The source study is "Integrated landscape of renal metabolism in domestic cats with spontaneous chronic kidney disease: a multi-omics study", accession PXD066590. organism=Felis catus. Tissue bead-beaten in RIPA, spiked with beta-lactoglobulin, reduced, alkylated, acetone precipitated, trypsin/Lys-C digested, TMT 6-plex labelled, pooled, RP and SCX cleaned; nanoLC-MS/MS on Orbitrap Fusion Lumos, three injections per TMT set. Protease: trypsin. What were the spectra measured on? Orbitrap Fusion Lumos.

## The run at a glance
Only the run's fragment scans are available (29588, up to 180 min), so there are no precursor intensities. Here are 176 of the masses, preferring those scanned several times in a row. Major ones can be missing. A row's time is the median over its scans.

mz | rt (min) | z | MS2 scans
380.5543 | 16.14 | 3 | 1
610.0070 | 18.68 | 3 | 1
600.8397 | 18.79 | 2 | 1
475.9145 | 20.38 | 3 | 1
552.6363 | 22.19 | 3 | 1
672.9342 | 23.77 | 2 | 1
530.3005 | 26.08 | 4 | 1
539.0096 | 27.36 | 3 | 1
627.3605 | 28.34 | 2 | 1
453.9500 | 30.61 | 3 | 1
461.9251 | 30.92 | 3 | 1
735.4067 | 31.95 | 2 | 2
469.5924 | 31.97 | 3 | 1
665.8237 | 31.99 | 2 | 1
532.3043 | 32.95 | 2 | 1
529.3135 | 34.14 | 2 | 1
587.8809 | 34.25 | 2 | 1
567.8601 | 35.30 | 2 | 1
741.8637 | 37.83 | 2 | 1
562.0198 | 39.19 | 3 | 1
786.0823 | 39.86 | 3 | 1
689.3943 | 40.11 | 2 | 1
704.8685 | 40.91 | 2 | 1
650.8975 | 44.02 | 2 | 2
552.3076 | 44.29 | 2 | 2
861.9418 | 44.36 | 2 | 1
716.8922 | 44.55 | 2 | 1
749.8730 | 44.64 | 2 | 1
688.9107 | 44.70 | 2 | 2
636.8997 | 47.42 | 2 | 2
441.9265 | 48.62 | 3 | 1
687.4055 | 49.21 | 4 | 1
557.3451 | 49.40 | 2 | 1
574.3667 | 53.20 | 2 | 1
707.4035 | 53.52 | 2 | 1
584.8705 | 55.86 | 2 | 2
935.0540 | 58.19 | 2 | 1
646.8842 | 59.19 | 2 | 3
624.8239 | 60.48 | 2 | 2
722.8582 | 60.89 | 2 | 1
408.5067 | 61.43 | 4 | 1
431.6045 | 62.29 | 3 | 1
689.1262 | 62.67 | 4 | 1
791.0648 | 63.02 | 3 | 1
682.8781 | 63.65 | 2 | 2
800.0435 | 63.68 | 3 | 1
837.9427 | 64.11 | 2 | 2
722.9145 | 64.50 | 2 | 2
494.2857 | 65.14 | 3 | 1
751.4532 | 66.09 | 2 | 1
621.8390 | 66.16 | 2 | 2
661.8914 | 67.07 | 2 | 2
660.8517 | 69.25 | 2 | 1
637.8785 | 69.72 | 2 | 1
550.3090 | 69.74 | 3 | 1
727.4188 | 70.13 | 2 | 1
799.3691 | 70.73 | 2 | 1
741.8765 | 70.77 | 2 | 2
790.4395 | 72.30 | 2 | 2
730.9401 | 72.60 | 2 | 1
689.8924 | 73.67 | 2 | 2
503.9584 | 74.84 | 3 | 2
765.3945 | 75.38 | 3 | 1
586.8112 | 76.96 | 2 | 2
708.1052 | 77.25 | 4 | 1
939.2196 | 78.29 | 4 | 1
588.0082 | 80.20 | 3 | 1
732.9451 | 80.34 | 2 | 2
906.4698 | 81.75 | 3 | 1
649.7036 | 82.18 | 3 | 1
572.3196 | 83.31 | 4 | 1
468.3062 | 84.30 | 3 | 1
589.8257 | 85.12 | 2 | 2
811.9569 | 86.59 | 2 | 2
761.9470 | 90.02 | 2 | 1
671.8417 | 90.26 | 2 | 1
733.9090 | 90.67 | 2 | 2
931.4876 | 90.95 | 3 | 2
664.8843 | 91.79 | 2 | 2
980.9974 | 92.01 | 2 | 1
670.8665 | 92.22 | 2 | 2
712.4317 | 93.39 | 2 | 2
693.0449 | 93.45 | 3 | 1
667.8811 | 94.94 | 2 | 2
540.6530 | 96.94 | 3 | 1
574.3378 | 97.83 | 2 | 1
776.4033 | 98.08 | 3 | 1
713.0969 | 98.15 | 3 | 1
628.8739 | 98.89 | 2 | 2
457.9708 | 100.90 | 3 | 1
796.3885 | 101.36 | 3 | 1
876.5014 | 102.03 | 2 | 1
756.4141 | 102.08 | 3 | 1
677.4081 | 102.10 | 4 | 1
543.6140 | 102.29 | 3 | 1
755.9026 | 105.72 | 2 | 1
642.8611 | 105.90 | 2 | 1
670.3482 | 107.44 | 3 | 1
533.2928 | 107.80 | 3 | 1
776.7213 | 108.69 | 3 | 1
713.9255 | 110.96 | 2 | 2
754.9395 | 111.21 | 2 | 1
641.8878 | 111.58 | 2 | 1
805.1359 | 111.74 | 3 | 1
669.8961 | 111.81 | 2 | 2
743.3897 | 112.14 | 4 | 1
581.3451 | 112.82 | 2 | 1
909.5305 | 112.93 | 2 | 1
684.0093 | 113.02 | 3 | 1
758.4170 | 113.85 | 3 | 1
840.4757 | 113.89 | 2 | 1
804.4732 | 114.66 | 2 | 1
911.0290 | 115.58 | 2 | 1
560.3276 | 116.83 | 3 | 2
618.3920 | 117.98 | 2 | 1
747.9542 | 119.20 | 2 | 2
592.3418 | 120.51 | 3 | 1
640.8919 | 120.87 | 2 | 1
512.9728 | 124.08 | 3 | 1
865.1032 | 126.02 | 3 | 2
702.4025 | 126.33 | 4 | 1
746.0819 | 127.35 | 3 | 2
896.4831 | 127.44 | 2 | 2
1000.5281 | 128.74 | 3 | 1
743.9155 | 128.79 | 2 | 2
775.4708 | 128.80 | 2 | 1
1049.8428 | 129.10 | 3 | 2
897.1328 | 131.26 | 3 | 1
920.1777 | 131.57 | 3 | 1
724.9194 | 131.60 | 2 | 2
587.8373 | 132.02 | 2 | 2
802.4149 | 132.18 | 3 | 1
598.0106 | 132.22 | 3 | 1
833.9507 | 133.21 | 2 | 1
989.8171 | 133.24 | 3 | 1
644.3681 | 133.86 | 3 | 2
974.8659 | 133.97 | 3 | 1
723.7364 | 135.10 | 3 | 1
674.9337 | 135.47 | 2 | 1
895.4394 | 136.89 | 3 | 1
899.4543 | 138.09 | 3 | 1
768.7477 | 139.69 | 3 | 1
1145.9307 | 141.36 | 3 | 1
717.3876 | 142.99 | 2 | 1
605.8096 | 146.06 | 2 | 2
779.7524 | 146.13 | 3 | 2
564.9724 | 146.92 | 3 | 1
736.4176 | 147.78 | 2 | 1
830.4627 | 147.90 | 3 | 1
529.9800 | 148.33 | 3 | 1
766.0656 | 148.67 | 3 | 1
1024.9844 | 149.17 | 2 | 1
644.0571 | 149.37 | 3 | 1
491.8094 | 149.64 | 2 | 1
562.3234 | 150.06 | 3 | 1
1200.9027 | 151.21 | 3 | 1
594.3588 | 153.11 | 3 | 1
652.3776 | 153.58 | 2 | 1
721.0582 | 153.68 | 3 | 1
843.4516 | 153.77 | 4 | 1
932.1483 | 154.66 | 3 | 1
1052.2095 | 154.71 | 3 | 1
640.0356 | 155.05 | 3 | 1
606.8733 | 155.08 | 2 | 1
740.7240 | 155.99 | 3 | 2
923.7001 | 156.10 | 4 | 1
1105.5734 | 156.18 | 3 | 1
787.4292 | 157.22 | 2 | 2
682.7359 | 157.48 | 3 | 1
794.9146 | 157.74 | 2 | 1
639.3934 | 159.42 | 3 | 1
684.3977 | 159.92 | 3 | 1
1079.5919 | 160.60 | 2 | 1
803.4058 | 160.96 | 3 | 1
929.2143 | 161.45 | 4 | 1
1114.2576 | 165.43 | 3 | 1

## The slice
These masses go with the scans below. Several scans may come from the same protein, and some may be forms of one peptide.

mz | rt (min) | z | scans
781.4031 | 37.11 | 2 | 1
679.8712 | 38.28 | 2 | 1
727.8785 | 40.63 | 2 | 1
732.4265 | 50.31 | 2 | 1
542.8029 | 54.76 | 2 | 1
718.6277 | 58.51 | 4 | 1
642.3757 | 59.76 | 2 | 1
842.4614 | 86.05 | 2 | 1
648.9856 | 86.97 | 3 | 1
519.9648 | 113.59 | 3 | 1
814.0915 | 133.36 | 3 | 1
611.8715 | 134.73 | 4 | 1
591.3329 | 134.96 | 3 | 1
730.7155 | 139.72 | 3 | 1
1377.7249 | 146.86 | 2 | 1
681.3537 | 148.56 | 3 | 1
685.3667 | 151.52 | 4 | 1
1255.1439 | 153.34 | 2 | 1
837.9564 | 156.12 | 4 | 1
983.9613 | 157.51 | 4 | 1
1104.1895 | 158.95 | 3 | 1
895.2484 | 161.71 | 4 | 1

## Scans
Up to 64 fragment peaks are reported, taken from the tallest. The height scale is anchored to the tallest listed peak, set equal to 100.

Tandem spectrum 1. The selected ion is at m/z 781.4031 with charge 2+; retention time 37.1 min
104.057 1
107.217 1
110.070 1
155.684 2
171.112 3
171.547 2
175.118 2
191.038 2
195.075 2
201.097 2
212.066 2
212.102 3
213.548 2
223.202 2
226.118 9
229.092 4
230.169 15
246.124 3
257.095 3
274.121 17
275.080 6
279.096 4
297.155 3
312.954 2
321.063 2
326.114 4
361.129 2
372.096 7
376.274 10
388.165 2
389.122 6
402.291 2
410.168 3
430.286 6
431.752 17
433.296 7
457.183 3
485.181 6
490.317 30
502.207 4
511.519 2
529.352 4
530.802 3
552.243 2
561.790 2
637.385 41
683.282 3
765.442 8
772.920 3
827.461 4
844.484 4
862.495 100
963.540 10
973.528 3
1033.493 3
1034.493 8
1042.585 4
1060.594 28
Top candidate: LC[+57.0215]NNPTPQFGGK[+229.1629] [firm, 99%]
Annotation: 376.27: y1 | 433.30: y2 | 490.32: y3 | 637.39: y4 | 765.44: y5 | 862.50: y6 | 431.75: y6++ | 963.54: y7 | 1060.59: y8 | 530.80: y8++ | 274.12: b2 | 388.17: b3 | 502.21: b4 | 1042.59: y8-H2O | 485.18: b4-NH3 | 683.28: b6-NH3 | 246.12: a2 | 201.10: int NN-CO | 212.10: int NP | 226.12: int PQ | 229.09: int NN | 275.08: int C[+57.0215]N | 389.12: int C[+57.0215]NN | 230.17: whole tag

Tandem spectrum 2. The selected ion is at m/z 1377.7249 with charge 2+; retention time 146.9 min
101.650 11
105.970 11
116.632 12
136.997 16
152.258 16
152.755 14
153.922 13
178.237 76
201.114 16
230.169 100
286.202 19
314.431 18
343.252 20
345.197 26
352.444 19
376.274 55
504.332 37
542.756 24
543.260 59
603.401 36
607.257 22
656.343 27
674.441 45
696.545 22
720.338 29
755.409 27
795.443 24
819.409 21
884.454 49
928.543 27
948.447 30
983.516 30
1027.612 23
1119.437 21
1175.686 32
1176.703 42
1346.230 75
Top candidate: [+229.1629]-DM[+15.9949]DLVEVNEAFAPQYLAVQK[+229.1629] [firm, 99%]
Annotation: 376.27: y1 | 504.33: y2 | 603.40: y3 | 674.44: y4 | 1175.69: y8 | 345.20: b1 | 607.26: b3 | 720.34: b4 | 819.41: b5 | 948.45: b6 | 543.26: b3-CH4SO | 656.34: b4-CH4SO | 755.41: b5-CH4SO | 884.45: b6-CH4SO | 983.52: b7-CH4SO | 230.17: whole tag

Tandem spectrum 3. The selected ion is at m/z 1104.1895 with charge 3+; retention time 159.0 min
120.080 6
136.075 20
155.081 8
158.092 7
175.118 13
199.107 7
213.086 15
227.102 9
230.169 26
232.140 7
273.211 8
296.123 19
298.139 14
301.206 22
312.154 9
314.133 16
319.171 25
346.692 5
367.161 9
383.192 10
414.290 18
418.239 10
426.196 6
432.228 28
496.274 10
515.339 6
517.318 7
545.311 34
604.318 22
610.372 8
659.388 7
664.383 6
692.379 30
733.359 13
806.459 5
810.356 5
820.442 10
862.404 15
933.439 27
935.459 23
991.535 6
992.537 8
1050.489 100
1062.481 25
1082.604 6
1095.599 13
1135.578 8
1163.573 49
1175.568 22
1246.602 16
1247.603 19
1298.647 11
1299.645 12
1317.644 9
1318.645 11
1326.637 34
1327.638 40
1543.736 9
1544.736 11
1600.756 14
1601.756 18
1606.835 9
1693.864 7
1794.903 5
Top candidate: [+229.1629]-SDLFQDDLYPDTAGPEAALEAEEWVSGR [firm, 99%]
Annotation: 175.12: y1 | 232.14: y2 | 319.17: y3 | 418.24: y4 | 604.32: y5 | 733.36: y6 | 862.40: y7 | 933.44: y8 | 1062.48: y9 | 1175.57: y10 | 1246.60: y11 | 1317.64: y12 | 1543.74: y14 | 1600.76: y15 | 432.23: b2 | 545.31: b3 | 692.38: b4 | 820.44: b5 | 935.46: b6 | 1050.49: b7 | 1163.57: b8 | 1326.64: b9 | 158.09: y1-NH3 | 517.32: a3 | 664.38: a4 | 1135.58: a8 | 1298.65: a9 | 155.08: int GP | 199.11: int PE-CO | 213.09: int PD | 227.10: int PE | 296.12: int PDT-H2O | 298.14: int PEA | 314.13: int PDT | 120.08: imm. F | 136.08: imm. Y | 230.17: whole tag | 1247.60: y11 isotope | 1299.65: a9 isotope | 1318.65: y12 isotope | 1327.64: b9 isotope | 1544.74: y14 isotope | 1601.76: y15 isotope

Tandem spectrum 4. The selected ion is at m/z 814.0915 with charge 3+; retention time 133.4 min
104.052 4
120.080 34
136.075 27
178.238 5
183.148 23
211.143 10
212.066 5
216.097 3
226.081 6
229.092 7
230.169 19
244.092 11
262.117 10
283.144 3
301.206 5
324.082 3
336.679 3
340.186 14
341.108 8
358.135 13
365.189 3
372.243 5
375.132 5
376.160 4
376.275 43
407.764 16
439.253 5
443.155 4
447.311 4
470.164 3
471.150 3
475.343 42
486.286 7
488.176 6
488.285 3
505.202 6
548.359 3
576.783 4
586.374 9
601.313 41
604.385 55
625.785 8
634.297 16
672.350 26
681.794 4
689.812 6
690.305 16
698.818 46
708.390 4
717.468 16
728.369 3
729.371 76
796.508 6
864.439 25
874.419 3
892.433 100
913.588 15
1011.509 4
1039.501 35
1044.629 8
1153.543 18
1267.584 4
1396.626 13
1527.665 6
Top candidate: [+229.1629]-AANDAGYFNNEMVPIEVK[+229.1629] [firm, 99%]
Annotation: 376.28: y1 | 475.34: y2 | 604.39: y3 | 717.47: y4 | 407.76: y5++ | 913.59: y6 | 1044.63: y7 | 301.21: b1 | 372.24: b2 | 486.29: b3 | 601.31: b4 | 672.35: b5 | 729.37: b6 | 892.43: b7 | 1039.50: b8 | 1153.54: b9 | 1267.58: b10 | 1396.63: b11 | 1527.67: b12 | 586.37: y3-H2O | 796.51: y5-H2O | 874.42: b7-H2O | 864.44: a7 | 1011.51: a8 | 183.15: int PI-CO | 211.14: int PI | 216.10: int NE-CO | 226.08: int NE-H2O | 229.09: int NN | 244.09: int NE | 262.12: int FN | 340.19: int PIE | 358.14: int NNE | 375.13: int NEM | 376.16: int FNN | 439.25: int VPIE | 505.20: int FNNE | 104.05: imm. M | 120.08: imm. F | 136.08: imm. Y | 230.17: whole tag

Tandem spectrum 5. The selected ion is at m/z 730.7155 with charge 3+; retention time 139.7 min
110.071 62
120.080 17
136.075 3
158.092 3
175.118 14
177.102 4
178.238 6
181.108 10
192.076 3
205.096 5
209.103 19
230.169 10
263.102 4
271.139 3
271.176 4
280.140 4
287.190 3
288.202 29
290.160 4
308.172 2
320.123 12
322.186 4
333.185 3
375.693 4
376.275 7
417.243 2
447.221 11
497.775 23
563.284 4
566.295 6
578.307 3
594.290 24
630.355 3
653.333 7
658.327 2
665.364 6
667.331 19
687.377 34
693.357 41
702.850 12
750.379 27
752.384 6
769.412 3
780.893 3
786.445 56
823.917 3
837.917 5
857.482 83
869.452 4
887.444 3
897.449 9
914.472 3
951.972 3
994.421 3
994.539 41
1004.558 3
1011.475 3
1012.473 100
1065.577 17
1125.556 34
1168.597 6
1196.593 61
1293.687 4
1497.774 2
Top candidate: [+229.1629]-GC[+57.0215]FVGFDLAHAVGNVELR [firm, 99%]
Annotation: 175.12: y1 | 288.20: y2 | 417.24: y3 | 630.36: y5 | 687.38: y6 | 786.45: y7 | 857.48: y8 | 994.54: y9 | 497.78: y9++ | 1065.58: y10 | 1293.69: y12 | 1497.77: y14 | 287.19: b1 | 447.22: b2 | 594.29: b3 | 693.36: b4 | 750.38: b5 | 897.45: b6 | 1012.47: b7 | 1125.56: b8 | 1196.59: b9 | 667.33: b10++ | 702.85: b11++ | 752.38: b12++ | 780.89: b13++ | 837.92: b14++ | 887.44: b15++ | 951.97: b16++ | 158.09: y1-NH3 | 271.18: y2-NH3 | 769.41: y7-NH3 | 658.33: b10-H2O++ | 566.30: a3 | 665.36: a4 | 869.45: a6 | 1168.60: a9 | 177.10: int GF-CO | 181.11: int AH-CO | 205.10: int GF | 209.10: int AH | 263.10: int FD | 271.14: int VGN | 280.14: int AHA | 308.17: int HAV | 320.12: int GFD | 322.19: int LAH | 110.07: imm. H | 120.08: imm. F | 230.17: whole tag

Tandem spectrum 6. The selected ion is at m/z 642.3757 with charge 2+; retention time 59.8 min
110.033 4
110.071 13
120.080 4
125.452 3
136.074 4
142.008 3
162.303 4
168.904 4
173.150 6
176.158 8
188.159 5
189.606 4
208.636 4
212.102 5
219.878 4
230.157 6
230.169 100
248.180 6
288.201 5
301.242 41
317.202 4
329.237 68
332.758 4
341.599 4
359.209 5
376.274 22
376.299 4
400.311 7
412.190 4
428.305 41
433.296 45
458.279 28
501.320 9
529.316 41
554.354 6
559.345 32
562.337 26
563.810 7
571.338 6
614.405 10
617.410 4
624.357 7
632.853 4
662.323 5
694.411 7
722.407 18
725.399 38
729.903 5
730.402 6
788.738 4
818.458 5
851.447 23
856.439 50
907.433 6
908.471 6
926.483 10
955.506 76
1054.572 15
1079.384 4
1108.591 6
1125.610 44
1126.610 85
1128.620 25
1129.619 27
Top candidate: [+229.1629]-VVMYEGK[+229.1629] [firm, 99%]
Annotation: 376.27: y1 | 433.30: y2 | 562.34: y3 | 725.40: y4 | 856.44: y5 | 955.51: y6 | 329.24: b1 | 428.31: b2 | 559.35: b3 | 722.41: b4 | 851.45: b5 | 908.47: b6 | 301.24: a1 | 400.31: a2 | 694.41: a4 | 136.07: imm. Y | 230.17: whole tag

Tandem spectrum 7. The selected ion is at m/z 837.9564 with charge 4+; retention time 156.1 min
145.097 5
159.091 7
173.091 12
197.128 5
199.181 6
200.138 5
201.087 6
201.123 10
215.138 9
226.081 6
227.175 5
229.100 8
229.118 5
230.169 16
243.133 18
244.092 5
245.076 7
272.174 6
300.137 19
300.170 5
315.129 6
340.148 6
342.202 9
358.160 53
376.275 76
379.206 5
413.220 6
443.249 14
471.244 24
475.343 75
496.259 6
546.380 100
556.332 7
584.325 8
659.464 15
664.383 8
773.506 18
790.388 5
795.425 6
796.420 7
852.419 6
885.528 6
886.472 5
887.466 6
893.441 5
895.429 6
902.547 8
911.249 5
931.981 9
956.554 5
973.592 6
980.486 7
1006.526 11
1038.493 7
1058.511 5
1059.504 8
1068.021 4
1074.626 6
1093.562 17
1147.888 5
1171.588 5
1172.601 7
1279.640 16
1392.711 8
Top candidate: LEDILWSGLTDQHIQLPMAITAENLAVK[+229.1629] [good, 90%]
Annotation: 376.28: y1 | 475.34: y2 | 546.38: y3 | 659.46: y4 | 773.51: y5 | 902.55: y6 | 973.59: y7 | 1074.63: y8 | 243.13: b2 | 358.16: b3 | 471.24: b4 | 584.33: b5 | 931.98: b16++ | 885.53: y6-NH3 | 956.55: y7-NH3 | 340.15: b3-H2O | 1279.64: b23-H2O++ | 215.14: a2 | 443.25: a4 | 556.33: a5 | 145.10: int TA-CO | 173.09: int TA | 199.18: int IL-CO | 201.09: int AE | 201.12: int DI-CO | 227.18: int IL | 229.10: int PM | 229.12: int DI | 244.09: int DQ | 245.08: int ED | 272.17: int LW-CO | 300.14: int PMA | 300.17: int LW | 315.13: int AEN | 342.20: int DIL | 379.21: int QHI | 413.22: int LPMA | 159.09: imm. W | 230.17: whole tag

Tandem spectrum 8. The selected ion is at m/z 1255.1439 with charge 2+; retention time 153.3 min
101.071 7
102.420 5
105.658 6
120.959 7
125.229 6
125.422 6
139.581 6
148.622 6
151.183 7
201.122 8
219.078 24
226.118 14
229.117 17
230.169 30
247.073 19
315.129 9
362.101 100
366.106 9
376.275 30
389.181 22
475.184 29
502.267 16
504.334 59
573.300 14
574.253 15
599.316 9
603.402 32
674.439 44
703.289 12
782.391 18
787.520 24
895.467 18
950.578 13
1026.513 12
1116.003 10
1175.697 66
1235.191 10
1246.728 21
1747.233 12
Compared with scan 2, the neutral mass is about 245.16 Da lighter. Shared peaks include scan 2's y1, y2, y3, y4 and y8. Shifted by that mass: that scan's b3 to 362.10, b4 to 475.18, b5 to 574.25, b6 to 703.29.
Top candidate: DMDLVEVNEAFAPQYLAVQK[+229.1629] [firm, 99%]
Annotation: 376.28: y1 | 504.33: y2 | 603.40: y3 | 674.44: y4 | 787.52: y5 | 950.58: y6 | 1175.70: y8 | 1246.73: y9 | 247.07: b2 | 362.10: b3 | 475.18: b4 | 574.25: b5 | 703.29: b6 | 219.08: a2 | 201.12: int DL-CO | 226.12: int PQ | 229.12: int DL | 315.13: int NEA | 389.18: int PQY | 502.27: int PQYL | 573.30: int PQYLA | 101.07: imm. Q | 230.17: whole tag

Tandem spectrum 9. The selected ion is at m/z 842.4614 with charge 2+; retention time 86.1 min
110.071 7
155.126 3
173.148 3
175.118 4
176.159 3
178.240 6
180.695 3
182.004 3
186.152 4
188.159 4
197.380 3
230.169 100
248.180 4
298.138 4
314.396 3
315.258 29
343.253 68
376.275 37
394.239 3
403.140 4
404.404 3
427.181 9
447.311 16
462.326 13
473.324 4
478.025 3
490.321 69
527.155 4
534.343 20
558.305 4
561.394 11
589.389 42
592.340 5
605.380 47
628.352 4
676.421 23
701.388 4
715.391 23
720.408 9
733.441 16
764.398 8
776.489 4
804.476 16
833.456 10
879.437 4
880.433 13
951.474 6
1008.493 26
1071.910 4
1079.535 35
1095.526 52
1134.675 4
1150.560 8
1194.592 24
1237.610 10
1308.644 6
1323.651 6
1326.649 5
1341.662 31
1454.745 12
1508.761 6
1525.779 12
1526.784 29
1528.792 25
Top candidate: [+229.1629]-LFVSGAC[+57.0215]DASAK[+229.1629] [firm, 99%]
Annotation: 376.28: y1 | 447.31: y2 | 534.34: y3 | 605.38: y4 | 720.41: y5 | 880.43: y6 | 951.47: y7 | 1008.49: y8 | 1095.53: y9 | 1194.59: y10 | 1341.66: y11 | 343.25: b1 | 490.32: b2 | 589.39: b3 | 676.42: b4 | 733.44: b5 | 804.48: b6 | 1079.54: b8 | 1237.61: b10 | 1308.64: b11 | 1323.65: y11-H2O | 315.26: a1 | 462.33: a2 | 561.39: a3 | 776.49: a6 | 833.46: parent-H2O++ | 230.17: whole tag

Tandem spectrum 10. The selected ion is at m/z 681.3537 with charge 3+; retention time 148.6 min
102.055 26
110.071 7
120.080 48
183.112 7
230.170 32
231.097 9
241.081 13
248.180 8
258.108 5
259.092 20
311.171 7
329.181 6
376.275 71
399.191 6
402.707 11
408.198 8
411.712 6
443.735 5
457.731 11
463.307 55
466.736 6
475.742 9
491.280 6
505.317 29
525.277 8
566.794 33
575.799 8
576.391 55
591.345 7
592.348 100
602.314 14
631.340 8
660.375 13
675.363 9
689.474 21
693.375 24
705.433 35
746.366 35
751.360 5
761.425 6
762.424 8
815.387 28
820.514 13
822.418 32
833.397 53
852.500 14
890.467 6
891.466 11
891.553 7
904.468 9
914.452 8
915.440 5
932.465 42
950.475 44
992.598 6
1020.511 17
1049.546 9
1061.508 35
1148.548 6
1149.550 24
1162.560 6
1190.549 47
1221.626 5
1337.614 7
Top candidate: [+229.1629]-WNTDSVEEFLSEK[+229.1629] [firm, 99%]
Annotation: 376.28: y1 | 505.32: y2 | 592.35: y3 | 705.43: y4 | 852.50: y5 | 491.28: y6++ | 631.34: b3 | 746.37: b4 | 833.40: b5 | 932.47: b6 | 1061.51: b7 | 1190.55: b8 | 1337.61: b9 | 815.39: b5-H2O | 914.45: b6-H2O | 915.44: b6-NH3 | 904.47: a6 | 1162.56: a8 | 231.10: int EE-CO | 241.08: int EE-H2O | 259.09: int EE | 102.06: imm. E | 120.08: imm. F | 230.17: whole tag
Probable co-eluting peptide: [+229.1629]-NFTTEQVTAMLLSK[+229.1629] (3+), giving 463.31: y2 | 576.39: y3 | 689.47: y4 | 693.38: b4 | 820.51: y5 | 822.42: b5 | 891.55: y6 | 950.48: b6 | 992.60: y7 | 1049.55: b7 | 1221.63: b9

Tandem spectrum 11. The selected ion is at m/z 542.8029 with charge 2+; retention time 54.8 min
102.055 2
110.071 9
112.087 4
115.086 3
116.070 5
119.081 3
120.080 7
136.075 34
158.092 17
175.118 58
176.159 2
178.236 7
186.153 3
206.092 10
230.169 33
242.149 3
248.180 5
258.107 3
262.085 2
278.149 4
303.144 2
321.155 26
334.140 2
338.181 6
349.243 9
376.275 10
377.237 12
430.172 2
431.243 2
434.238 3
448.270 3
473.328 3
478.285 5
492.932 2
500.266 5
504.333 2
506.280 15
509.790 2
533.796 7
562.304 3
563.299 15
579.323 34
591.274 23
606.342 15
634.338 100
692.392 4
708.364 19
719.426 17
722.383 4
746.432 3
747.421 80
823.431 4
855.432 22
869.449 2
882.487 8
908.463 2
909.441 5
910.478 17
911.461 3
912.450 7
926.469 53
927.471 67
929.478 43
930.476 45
Top candidate: [+229.1629]-FEGAIYR [firm, 99%]
Annotation: 175.12: y1 | 338.18: y2 | 579.32: y5 | 708.36: y6 | 377.24: b1 | 506.28: b2 | 563.30: b3 | 634.34: b4 | 747.42: b5 | 910.48: b6 | 158.09: y1-NH3 | 321.16: y2-NH3 | 434.24: y3-NH3 | 349.24: a1 | 478.29: a2 | 606.34: a4 | 719.43: a5 | 882.49: a6 | 533.80: parent-H2O++ | 242.15: int GAI | 258.11: int EGA | 102.06: imm. E | 112.09: imm. R-NH3 | 120.08: imm. F | 136.08: imm. Y | 230.17: whole tag

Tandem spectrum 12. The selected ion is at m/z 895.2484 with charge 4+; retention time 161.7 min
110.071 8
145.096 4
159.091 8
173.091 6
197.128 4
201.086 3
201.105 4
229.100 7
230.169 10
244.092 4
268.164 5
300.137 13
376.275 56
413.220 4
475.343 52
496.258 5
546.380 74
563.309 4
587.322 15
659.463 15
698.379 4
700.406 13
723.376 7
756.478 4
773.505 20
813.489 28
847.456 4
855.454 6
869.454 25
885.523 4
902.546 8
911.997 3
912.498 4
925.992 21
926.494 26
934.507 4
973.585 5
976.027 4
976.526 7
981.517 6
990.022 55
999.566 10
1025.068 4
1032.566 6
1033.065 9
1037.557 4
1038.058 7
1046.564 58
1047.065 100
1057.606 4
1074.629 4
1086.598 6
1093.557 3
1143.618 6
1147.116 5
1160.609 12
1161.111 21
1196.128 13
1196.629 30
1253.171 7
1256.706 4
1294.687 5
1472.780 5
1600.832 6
Against scan 7, this peptide measures about 229.17 Da heavier. The peaks in common include that scan's y1, y2, y3, y4, y5, y6, y7 and y8. Shifted by that mass, divided by the ion's charge: scan 7's b3 to 587.32, b4 to 700.41, b5 to 813.49, b16++ to 1046.56.
Top candidate: [+229.1629]-LEDILWSGLTDQHIQLPMAITAENLAVK[+229.1629] [firm, 99%]
Annotation: 376.28: y1 | 475.34: y2 | 546.38: y3 | 659.46: y4 | 773.51: y5 | 902.55: y6 | 973.59: y7 | 1074.63: y8 | 587.32: b3 | 700.41: b4 | 813.49: b5 | 999.57: b6 | 1086.60: b7 | 1143.62: b8 | 1256.71: b9 | 1472.78: b11 | 1600.83: b12 | 869.45: b13++ | 925.99: b14++ | 990.02: b15++ | 1046.56: b16++ | 1160.61: b18++ | 1196.13: b19++ | 756.48: y5-NH3 | 885.52: y6-NH3 | 1057.61: y8-NH3 | 981.52: b15-NH3++ | 1037.56: b16-H2O++ | 1038.06: b16-NH3++ | 1294.69: b21-NH3++ | 145.10: int TA-CO | 173.09: int TA | 201.09: int AE | 201.11: int PM-CO | 229.10: int PM | 244.09: int DQ | 300.14: int PMA | 413.22: int LPMA | 110.07: imm. H | 159.09: imm. W | 230.17: whole tag | 926.49: b14++ isotope | 1047.07: b16++ isotope | 1161.11: b18++ isotope | 1196.63: b19++ isotope

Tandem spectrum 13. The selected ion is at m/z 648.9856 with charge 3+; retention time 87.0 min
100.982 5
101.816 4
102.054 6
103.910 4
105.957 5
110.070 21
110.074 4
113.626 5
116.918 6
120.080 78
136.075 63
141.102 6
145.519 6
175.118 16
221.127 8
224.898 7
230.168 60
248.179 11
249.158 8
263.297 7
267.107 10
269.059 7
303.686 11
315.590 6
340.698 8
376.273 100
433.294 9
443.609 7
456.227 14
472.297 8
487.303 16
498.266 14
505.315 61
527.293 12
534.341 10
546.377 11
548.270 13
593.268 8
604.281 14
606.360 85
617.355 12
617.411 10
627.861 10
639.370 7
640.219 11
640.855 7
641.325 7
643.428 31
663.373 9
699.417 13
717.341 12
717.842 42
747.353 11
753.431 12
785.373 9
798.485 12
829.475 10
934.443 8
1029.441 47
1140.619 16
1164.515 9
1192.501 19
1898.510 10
Top candidate: YLLHEEEDYFTEK[+229.1629] [firm, 99%]
Annotation: 376.27: y1 | 505.32: y2 | 606.36: y3 | 303.69: y3++ | 753.43: y4 | 527.29: b4 | 785.37: b6 | 1029.44: b8 | 1192.50: b9 | 487.30: y2-H2O | 249.16: a2 | 1164.52: a9 | 267.11: int HE | 102.05: imm. E | 110.07: imm. H | 120.08: imm. F | 136.08: imm. Y | 230.17: whole tag

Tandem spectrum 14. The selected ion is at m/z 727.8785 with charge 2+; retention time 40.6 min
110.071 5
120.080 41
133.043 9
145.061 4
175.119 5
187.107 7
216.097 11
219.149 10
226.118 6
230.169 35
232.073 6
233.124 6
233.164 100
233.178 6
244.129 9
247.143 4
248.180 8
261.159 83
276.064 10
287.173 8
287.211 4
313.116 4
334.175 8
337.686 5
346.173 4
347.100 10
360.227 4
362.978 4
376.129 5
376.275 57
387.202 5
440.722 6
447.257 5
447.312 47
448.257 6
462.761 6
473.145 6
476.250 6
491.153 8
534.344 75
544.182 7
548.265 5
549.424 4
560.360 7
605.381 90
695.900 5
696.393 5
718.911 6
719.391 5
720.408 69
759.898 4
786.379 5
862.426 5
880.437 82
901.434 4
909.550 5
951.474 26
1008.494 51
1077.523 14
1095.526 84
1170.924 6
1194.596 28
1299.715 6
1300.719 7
Relative to scan 9, this peptide measures about 229.17 Da lighter. The peaks in common include that scan's y3, y4, y5, y6, y7, y8, y9 and y10. Moved by the same mass: scan 9's b2 to 261.16, b3 to 360.23, b4 to 447.26.
Top candidate: LFVSGAC[+57.0215]DASAK[+229.1629] [firm, 99%]
Annotation: 376.28: y1 | 447.31: y2 | 534.34: y3 | 605.38: y4 | 720.41: y5 | 880.44: y6 | 440.72: y6++ | 951.47: y7 | 1008.49: y8 | 1095.53: y9 | 548.27: y9++ | 1194.60: y10 | 261.16: b2 | 360.23: b3 | 447.26: b4 | 862.43: y6-H2O | 1077.52: y9-H2O | 233.16: a2 | 145.06: int SG | 187.11: int VS | 216.10: int SGA | 219.15: int FV-CO | 226.12: int VSG-H2O | 232.07: int AC[+57.0215] | 244.13: int VSG | 247.14: int FV | 276.06: int C[+57.0215]D | 334.18: int FVS | 347.10: int AC[+57.0215]D | 376.13: int SGAC[+57.0215] | 120.08: imm. F | 133.04: imm. C(cam) | 230.17: whole tag

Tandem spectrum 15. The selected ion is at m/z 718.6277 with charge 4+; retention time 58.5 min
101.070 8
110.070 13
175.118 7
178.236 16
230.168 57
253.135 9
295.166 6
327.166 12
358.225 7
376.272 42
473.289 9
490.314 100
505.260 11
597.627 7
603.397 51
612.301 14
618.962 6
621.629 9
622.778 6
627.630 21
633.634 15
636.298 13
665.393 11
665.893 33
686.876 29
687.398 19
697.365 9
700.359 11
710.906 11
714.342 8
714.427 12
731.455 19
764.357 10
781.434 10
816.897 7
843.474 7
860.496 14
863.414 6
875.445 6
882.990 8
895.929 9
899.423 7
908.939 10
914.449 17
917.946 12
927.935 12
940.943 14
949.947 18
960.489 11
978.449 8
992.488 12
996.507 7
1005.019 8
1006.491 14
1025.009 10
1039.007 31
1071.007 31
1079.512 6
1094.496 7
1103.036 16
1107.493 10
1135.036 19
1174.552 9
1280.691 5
Top candidate: [+229.1629]-QM[+15.9949]MQVDEHARPQTTLEQLNK[+229.1629] [good, 95%]
Annotation: 376.27: y1 | 490.31: y2 | 603.40: y3 | 731.46: y4 | 860.50: y5 | 882.99: y13++ | 1005.02: y15++ | 358.23: b1 | 505.26: b2 | 636.30: b3 | 764.36: b4 | 978.45: b6 | 1107.49: b7 | 622.78: b8++ | 899.42: b13++ | 949.95: b14++ | 633.63: b14+++ | 1006.49: b15++ | 1071.01: b16++ | 714.34: b16+++ | 1135.04: b17++ | 473.29: y2-NH3 | 714.43: y4-NH3 | 843.47: y5-NH3 | 996.51: y15-NH3++ | 700.36: b4-CH4SO | 914.45: b6-CH4SO | 940.94: b14-H2O++ | 101.07: imm. Q | 110.07: imm. H | 230.17: whole tag

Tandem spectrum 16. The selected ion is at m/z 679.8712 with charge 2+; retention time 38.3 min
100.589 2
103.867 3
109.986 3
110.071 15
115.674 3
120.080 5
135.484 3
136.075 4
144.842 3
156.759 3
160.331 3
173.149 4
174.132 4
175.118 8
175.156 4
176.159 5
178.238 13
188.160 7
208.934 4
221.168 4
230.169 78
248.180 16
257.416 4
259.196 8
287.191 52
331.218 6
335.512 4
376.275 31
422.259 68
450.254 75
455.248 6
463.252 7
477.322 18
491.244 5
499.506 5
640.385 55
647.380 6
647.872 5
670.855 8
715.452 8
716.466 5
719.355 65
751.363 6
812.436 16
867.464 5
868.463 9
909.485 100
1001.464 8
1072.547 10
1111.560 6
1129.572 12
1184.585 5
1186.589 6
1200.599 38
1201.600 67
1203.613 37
Top candidate: [+229.1629]-GYPGDYTK[+229.1629] [firm, 99%]
Annotation: 376.28: y1 | 477.32: y2 | 640.39: y3 | 812.44: y5 | 909.49: y6 | 455.25: y6++ | 1072.55: y7 | 287.19: b1 | 450.25: b2 | 719.36: b5 | 259.20: a1 | 422.26: a2 | 136.08: imm. Y | 230.17: whole tag

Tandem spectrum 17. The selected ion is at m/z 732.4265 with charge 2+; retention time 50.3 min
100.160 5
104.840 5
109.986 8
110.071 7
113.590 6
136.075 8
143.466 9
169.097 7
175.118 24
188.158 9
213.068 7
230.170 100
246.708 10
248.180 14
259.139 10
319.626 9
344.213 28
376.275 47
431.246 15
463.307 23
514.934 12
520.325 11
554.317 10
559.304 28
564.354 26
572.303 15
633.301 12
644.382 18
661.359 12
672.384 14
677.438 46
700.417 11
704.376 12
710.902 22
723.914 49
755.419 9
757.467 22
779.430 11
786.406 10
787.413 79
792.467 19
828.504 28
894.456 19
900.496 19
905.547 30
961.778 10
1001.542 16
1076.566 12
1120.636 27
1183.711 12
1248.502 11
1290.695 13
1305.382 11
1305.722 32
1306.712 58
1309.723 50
Top candidate: [+229.1629]-NSQLDLTSK[+229.1629] [firm, 99%]
Annotation: 376.28: y1 | 463.31: y2 | 564.35: y3 | 677.44: y4 | 792.47: y5 | 905.55: y6 | 1120.64: y8 | 344.21: b1 | 431.25: b2 | 559.30: b3 | 672.38: b4 | 787.41: b5 | 900.50: b6 | 1001.54: b7 | 723.91: parent-NH3++ | 230.17: whole tag

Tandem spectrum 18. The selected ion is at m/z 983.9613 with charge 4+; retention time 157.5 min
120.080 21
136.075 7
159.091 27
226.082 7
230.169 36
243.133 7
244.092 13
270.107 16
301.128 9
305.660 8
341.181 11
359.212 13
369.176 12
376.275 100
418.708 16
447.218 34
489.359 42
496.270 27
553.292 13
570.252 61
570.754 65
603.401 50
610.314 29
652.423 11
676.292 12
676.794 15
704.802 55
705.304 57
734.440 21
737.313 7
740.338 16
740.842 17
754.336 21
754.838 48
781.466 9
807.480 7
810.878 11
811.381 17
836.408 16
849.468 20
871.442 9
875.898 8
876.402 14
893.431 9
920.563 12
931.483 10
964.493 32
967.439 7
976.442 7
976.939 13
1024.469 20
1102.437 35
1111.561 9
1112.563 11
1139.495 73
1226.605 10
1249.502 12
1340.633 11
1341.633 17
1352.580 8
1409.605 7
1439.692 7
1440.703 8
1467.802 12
Top candidate: unknown

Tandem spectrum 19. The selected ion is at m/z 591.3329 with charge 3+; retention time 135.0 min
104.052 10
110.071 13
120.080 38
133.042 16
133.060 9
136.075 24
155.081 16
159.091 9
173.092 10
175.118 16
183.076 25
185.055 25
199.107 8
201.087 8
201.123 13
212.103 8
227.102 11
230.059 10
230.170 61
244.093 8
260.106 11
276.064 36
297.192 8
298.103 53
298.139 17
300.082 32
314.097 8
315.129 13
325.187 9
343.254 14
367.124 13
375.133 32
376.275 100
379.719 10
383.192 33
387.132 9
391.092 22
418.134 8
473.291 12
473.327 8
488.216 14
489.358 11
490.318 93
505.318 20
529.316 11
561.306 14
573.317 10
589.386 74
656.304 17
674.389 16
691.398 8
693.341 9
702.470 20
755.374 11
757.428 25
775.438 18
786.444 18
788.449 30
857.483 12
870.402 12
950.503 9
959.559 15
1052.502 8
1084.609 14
Top candidate: MQDLPAVDLSLVNK[+229.1629] [firm, 99%]
Annotation: 376.28: y1 | 490.32: y2 | 589.39: y3 | 702.47: y4 | 260.11: b2 | 375.13: b3 | 488.22: b4 | 656.30: b6 | 755.37: b7 | 870.40: b8 | 473.29: y2-NH3 | 1052.50: b10-H2O | 383.19: int PAVD | 104.05: imm. M | 230.17: whole tag

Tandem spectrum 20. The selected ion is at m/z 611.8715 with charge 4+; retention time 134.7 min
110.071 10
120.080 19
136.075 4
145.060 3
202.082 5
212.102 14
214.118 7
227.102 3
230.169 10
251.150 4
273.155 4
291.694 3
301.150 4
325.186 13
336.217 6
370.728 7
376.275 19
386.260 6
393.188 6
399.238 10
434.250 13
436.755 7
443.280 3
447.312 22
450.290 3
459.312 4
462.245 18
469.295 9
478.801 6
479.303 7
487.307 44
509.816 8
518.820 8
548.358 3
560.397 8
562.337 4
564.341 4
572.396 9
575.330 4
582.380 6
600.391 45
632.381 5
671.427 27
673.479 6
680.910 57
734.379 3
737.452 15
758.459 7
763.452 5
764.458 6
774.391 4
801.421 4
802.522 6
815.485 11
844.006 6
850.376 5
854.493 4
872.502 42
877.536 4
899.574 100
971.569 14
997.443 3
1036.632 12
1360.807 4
Top candidate: [+229.1629]-GVTIASGGVLPNIHPELLAK[+229.1629] [firm, 99%]
Annotation: 376.28: y1 | 447.31: y2 | 560.40: y3 | 673.48: y4 | 802.52: y5 | 899.57: y6 | 450.29: y6++ | 1036.63: y7 | 518.82: y7++ | 632.38: y9++ | 1360.81: y10 | 680.91: y10++ | 737.45: y11++ | 844.01: y14++ | 386.26: b2 | 487.31: b3 | 600.39: b4 | 671.43: b5 | 758.46: b6 | 815.49: b7 | 872.50: b8 | 971.57: b9 | 509.82: y7-H2O++ | 469.30: b3-H2O | 582.38: b4-H2O | 854.49: b8-H2O | 459.31: a3 | 572.40: a4 | 145.06: int SG | 202.08: int SGG | 212.10: int PN | 214.12: int GGV | 227.10: int PE | 251.15: int IH | 301.15: int SGGV | 325.19: int LPN | 462.25: int PNIH | 110.07: imm. H | 230.17: whole tag

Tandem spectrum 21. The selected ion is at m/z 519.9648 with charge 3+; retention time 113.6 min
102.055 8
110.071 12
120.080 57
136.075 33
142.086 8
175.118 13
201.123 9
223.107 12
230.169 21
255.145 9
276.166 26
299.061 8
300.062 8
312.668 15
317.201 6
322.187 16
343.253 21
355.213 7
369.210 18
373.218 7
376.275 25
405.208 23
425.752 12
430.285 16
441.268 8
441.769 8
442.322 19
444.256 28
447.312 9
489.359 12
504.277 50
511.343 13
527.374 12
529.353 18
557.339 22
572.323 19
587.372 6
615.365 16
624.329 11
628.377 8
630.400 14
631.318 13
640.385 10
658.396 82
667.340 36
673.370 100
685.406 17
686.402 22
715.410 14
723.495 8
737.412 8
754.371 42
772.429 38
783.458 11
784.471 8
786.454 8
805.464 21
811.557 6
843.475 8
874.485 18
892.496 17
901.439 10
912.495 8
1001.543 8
Top candidate: [+229.1629]-SLQDIGSALATPR [firm, 99%]
Annotation: 175.12: y1 | 373.22: y3 | 444.26: y4 | 557.34: y5 | 628.38: y6 | 715.41: y7 | 772.43: y8 | 317.20: b1 | 430.29: b2 | 673.37: b4 | 786.45: b5 | 843.48: b6 | 1001.54: b8 | 255.15: y2-NH3 | 912.50: b7-H2O | 230.17: whole tag

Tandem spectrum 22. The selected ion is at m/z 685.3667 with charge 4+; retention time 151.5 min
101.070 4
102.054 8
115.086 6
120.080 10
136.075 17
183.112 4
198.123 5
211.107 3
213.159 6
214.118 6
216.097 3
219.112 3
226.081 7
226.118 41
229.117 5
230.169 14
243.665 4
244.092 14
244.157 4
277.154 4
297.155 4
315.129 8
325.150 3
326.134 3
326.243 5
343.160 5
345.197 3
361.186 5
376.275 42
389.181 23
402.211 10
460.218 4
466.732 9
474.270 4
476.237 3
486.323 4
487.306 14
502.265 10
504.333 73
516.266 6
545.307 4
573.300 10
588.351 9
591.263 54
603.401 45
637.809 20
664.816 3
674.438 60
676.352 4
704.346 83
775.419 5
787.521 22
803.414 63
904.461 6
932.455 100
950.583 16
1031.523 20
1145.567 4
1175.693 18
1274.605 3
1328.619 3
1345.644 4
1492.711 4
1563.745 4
Relative to scan 8, this peptide measures about 229.16 Da heavier. The peaks in common include scan 8's y1, y2, y3, y4, y5, y6 and y8. Shifted by that mass: that scan's b2 to 476.24, b3 to 591.26, b4 to 704.35, b5 to 803.41, b6 to 932.46.
Top candidate: [+229.1629]-DMDLVEVNEAFAPQYLAVQK[+229.1629] [firm, 99%]
Annotation: 376.28: y1 | 504.33: y2 | 603.40: y3 | 674.44: y4 | 787.52: y5 | 950.58: y6 | 1175.69: y8 | 588.35: y8++ | 345.20: b1 | 476.24: b2 | 591.26: b3 | 704.35: b4 | 803.41: b5 | 932.46: b6 | 1031.52: b7 | 1145.57: b8 | 1274.61: b9 | 1345.64: b10 | 1492.71: b11 | 1563.75: b12 | 486.32: y2-H2O | 487.31: y2-NH3 | 244.16: y2-NH3++ | 1328.62: b10-NH3 | 676.35: a4 | 775.42: a5 | 904.46: a6 | 198.12: int PQ-CO | 213.16: int LV | 214.12: int VN | 216.10: int NE-CO | 219.11: int AF | 226.08: int NE-H2O | 226.12: int PQ | 229.12: int DL | 244.09: int NE | 277.15: int YL | 297.16: int APQ | 315.13: int NEA | 325.15: int EVN-H2O | 343.16: int EVN | 389.18: int PQY | 460.22: int APQY | 502.27: int PQYL | 573.30: int PQYLA | 101.07: imm. Q | 102.05: imm. E | 120.08: imm. F | 136.08: imm. Y | 230.17: whole tag

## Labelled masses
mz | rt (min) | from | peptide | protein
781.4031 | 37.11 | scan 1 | LC[+57.0215]NNPTPQFGGK[+229.1629] | THBS1
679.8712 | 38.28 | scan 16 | [+229.1629]-GYPGDYTK[+229.1629] | GART
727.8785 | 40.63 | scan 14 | LFVSGAC[+57.0215]DASAK[+229.1629] | GNB1
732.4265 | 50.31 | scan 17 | [+229.1629]-NSQLDLTSK[+229.1629] | AGK
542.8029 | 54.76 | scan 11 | [+229.1629]-FEGAIYR | GART
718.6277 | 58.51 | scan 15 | [+229.1629]-QM[+15.9949]MQVDEHARPQTTLEQLNK[+229.1629] | ACAA2
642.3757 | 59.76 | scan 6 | [+229.1629]-VVMYEGK[+229.1629] | THBS1
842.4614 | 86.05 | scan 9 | [+229.1629]-LFVSGAC[+57.0215]DASAK[+229.1629] | GNB1
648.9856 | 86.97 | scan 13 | YLLHEEEDYFTEK[+229.1629] | GNPAT
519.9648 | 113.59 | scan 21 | [+229.1629]-SLQDIGSALATPR | MMAB
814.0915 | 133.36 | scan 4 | [+229.1629]-AANDAGYFNNEMVPIEVK[+229.1629] | ACAA2
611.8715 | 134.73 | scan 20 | [+229.1629]-GVTIASGGVLPNIHPELLAK[+229.1629] | MACROH2A1
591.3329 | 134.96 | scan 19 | MQDLPAVDLSLVNK[+229.1629] | KYNU
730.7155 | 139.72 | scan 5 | [+229.1629]-GC[+57.0215]FVGFDLAHAVGNVELR | KYNU
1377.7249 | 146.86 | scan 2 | [+229.1629]-DM[+15.9949]DLVEVNEAFAPQYLAVQK[+229.1629] | ACAA2
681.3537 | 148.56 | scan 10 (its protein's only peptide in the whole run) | [+229.1629]-WNTDSVEEFLSEK[+229.1629] | SELENOF (rests on one peptide)
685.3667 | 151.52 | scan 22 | [+229.1629]-DMDLVEVNEAFAPQYLAVQK[+229.1629] | ACAA2
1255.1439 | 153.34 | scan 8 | DMDLVEVNEAFAPQYLAVQK[+229.1629] | ACAA2
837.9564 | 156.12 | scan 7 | LEDILWSGLTDQHIQLPMAITAENLAVK[+229.1629] | ACAA2
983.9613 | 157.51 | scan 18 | not assigned | -
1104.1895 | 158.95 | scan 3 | [+229.1629]-SDLFQDDLYPDTAGPEAALEAEEWVSGR | CORO1B
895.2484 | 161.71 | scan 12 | [+229.1629]-LEDILWSGLTDQHIQLPMAITAENLAVK[+229.1629] | ACAA2

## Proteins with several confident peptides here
- Scans 1 and 6: 2 peptides of Thrombospondin 1 (THBS1, A0ABI7YQD1). These scans cover residues 518-529 and 1123-1129 of its 1170 residues.
- Scans 2, 4, 7, 8, 12, 15 and 22: 4 peptides of Acetyl-CoA acyltransferase 2 (ACAA2, A0ABI7Y556). These scans cover residues 144-171, 192-209, 215-234 and 313-332 of its 397 residues.
- Scans 5 and 19: 2 peptides of Kynureninase (KYNU, A0ABI7ZBI4). These scans cover residues 51-64 and 244-261 of its 469 residues.
- Scans 11 and 16: 2 peptides of Trifunctional purine biosynthetic protein adenosine-3 (GART, A0ABI7YY15). These scans cover residues 343-350 and 412-418 of its 1009 residues.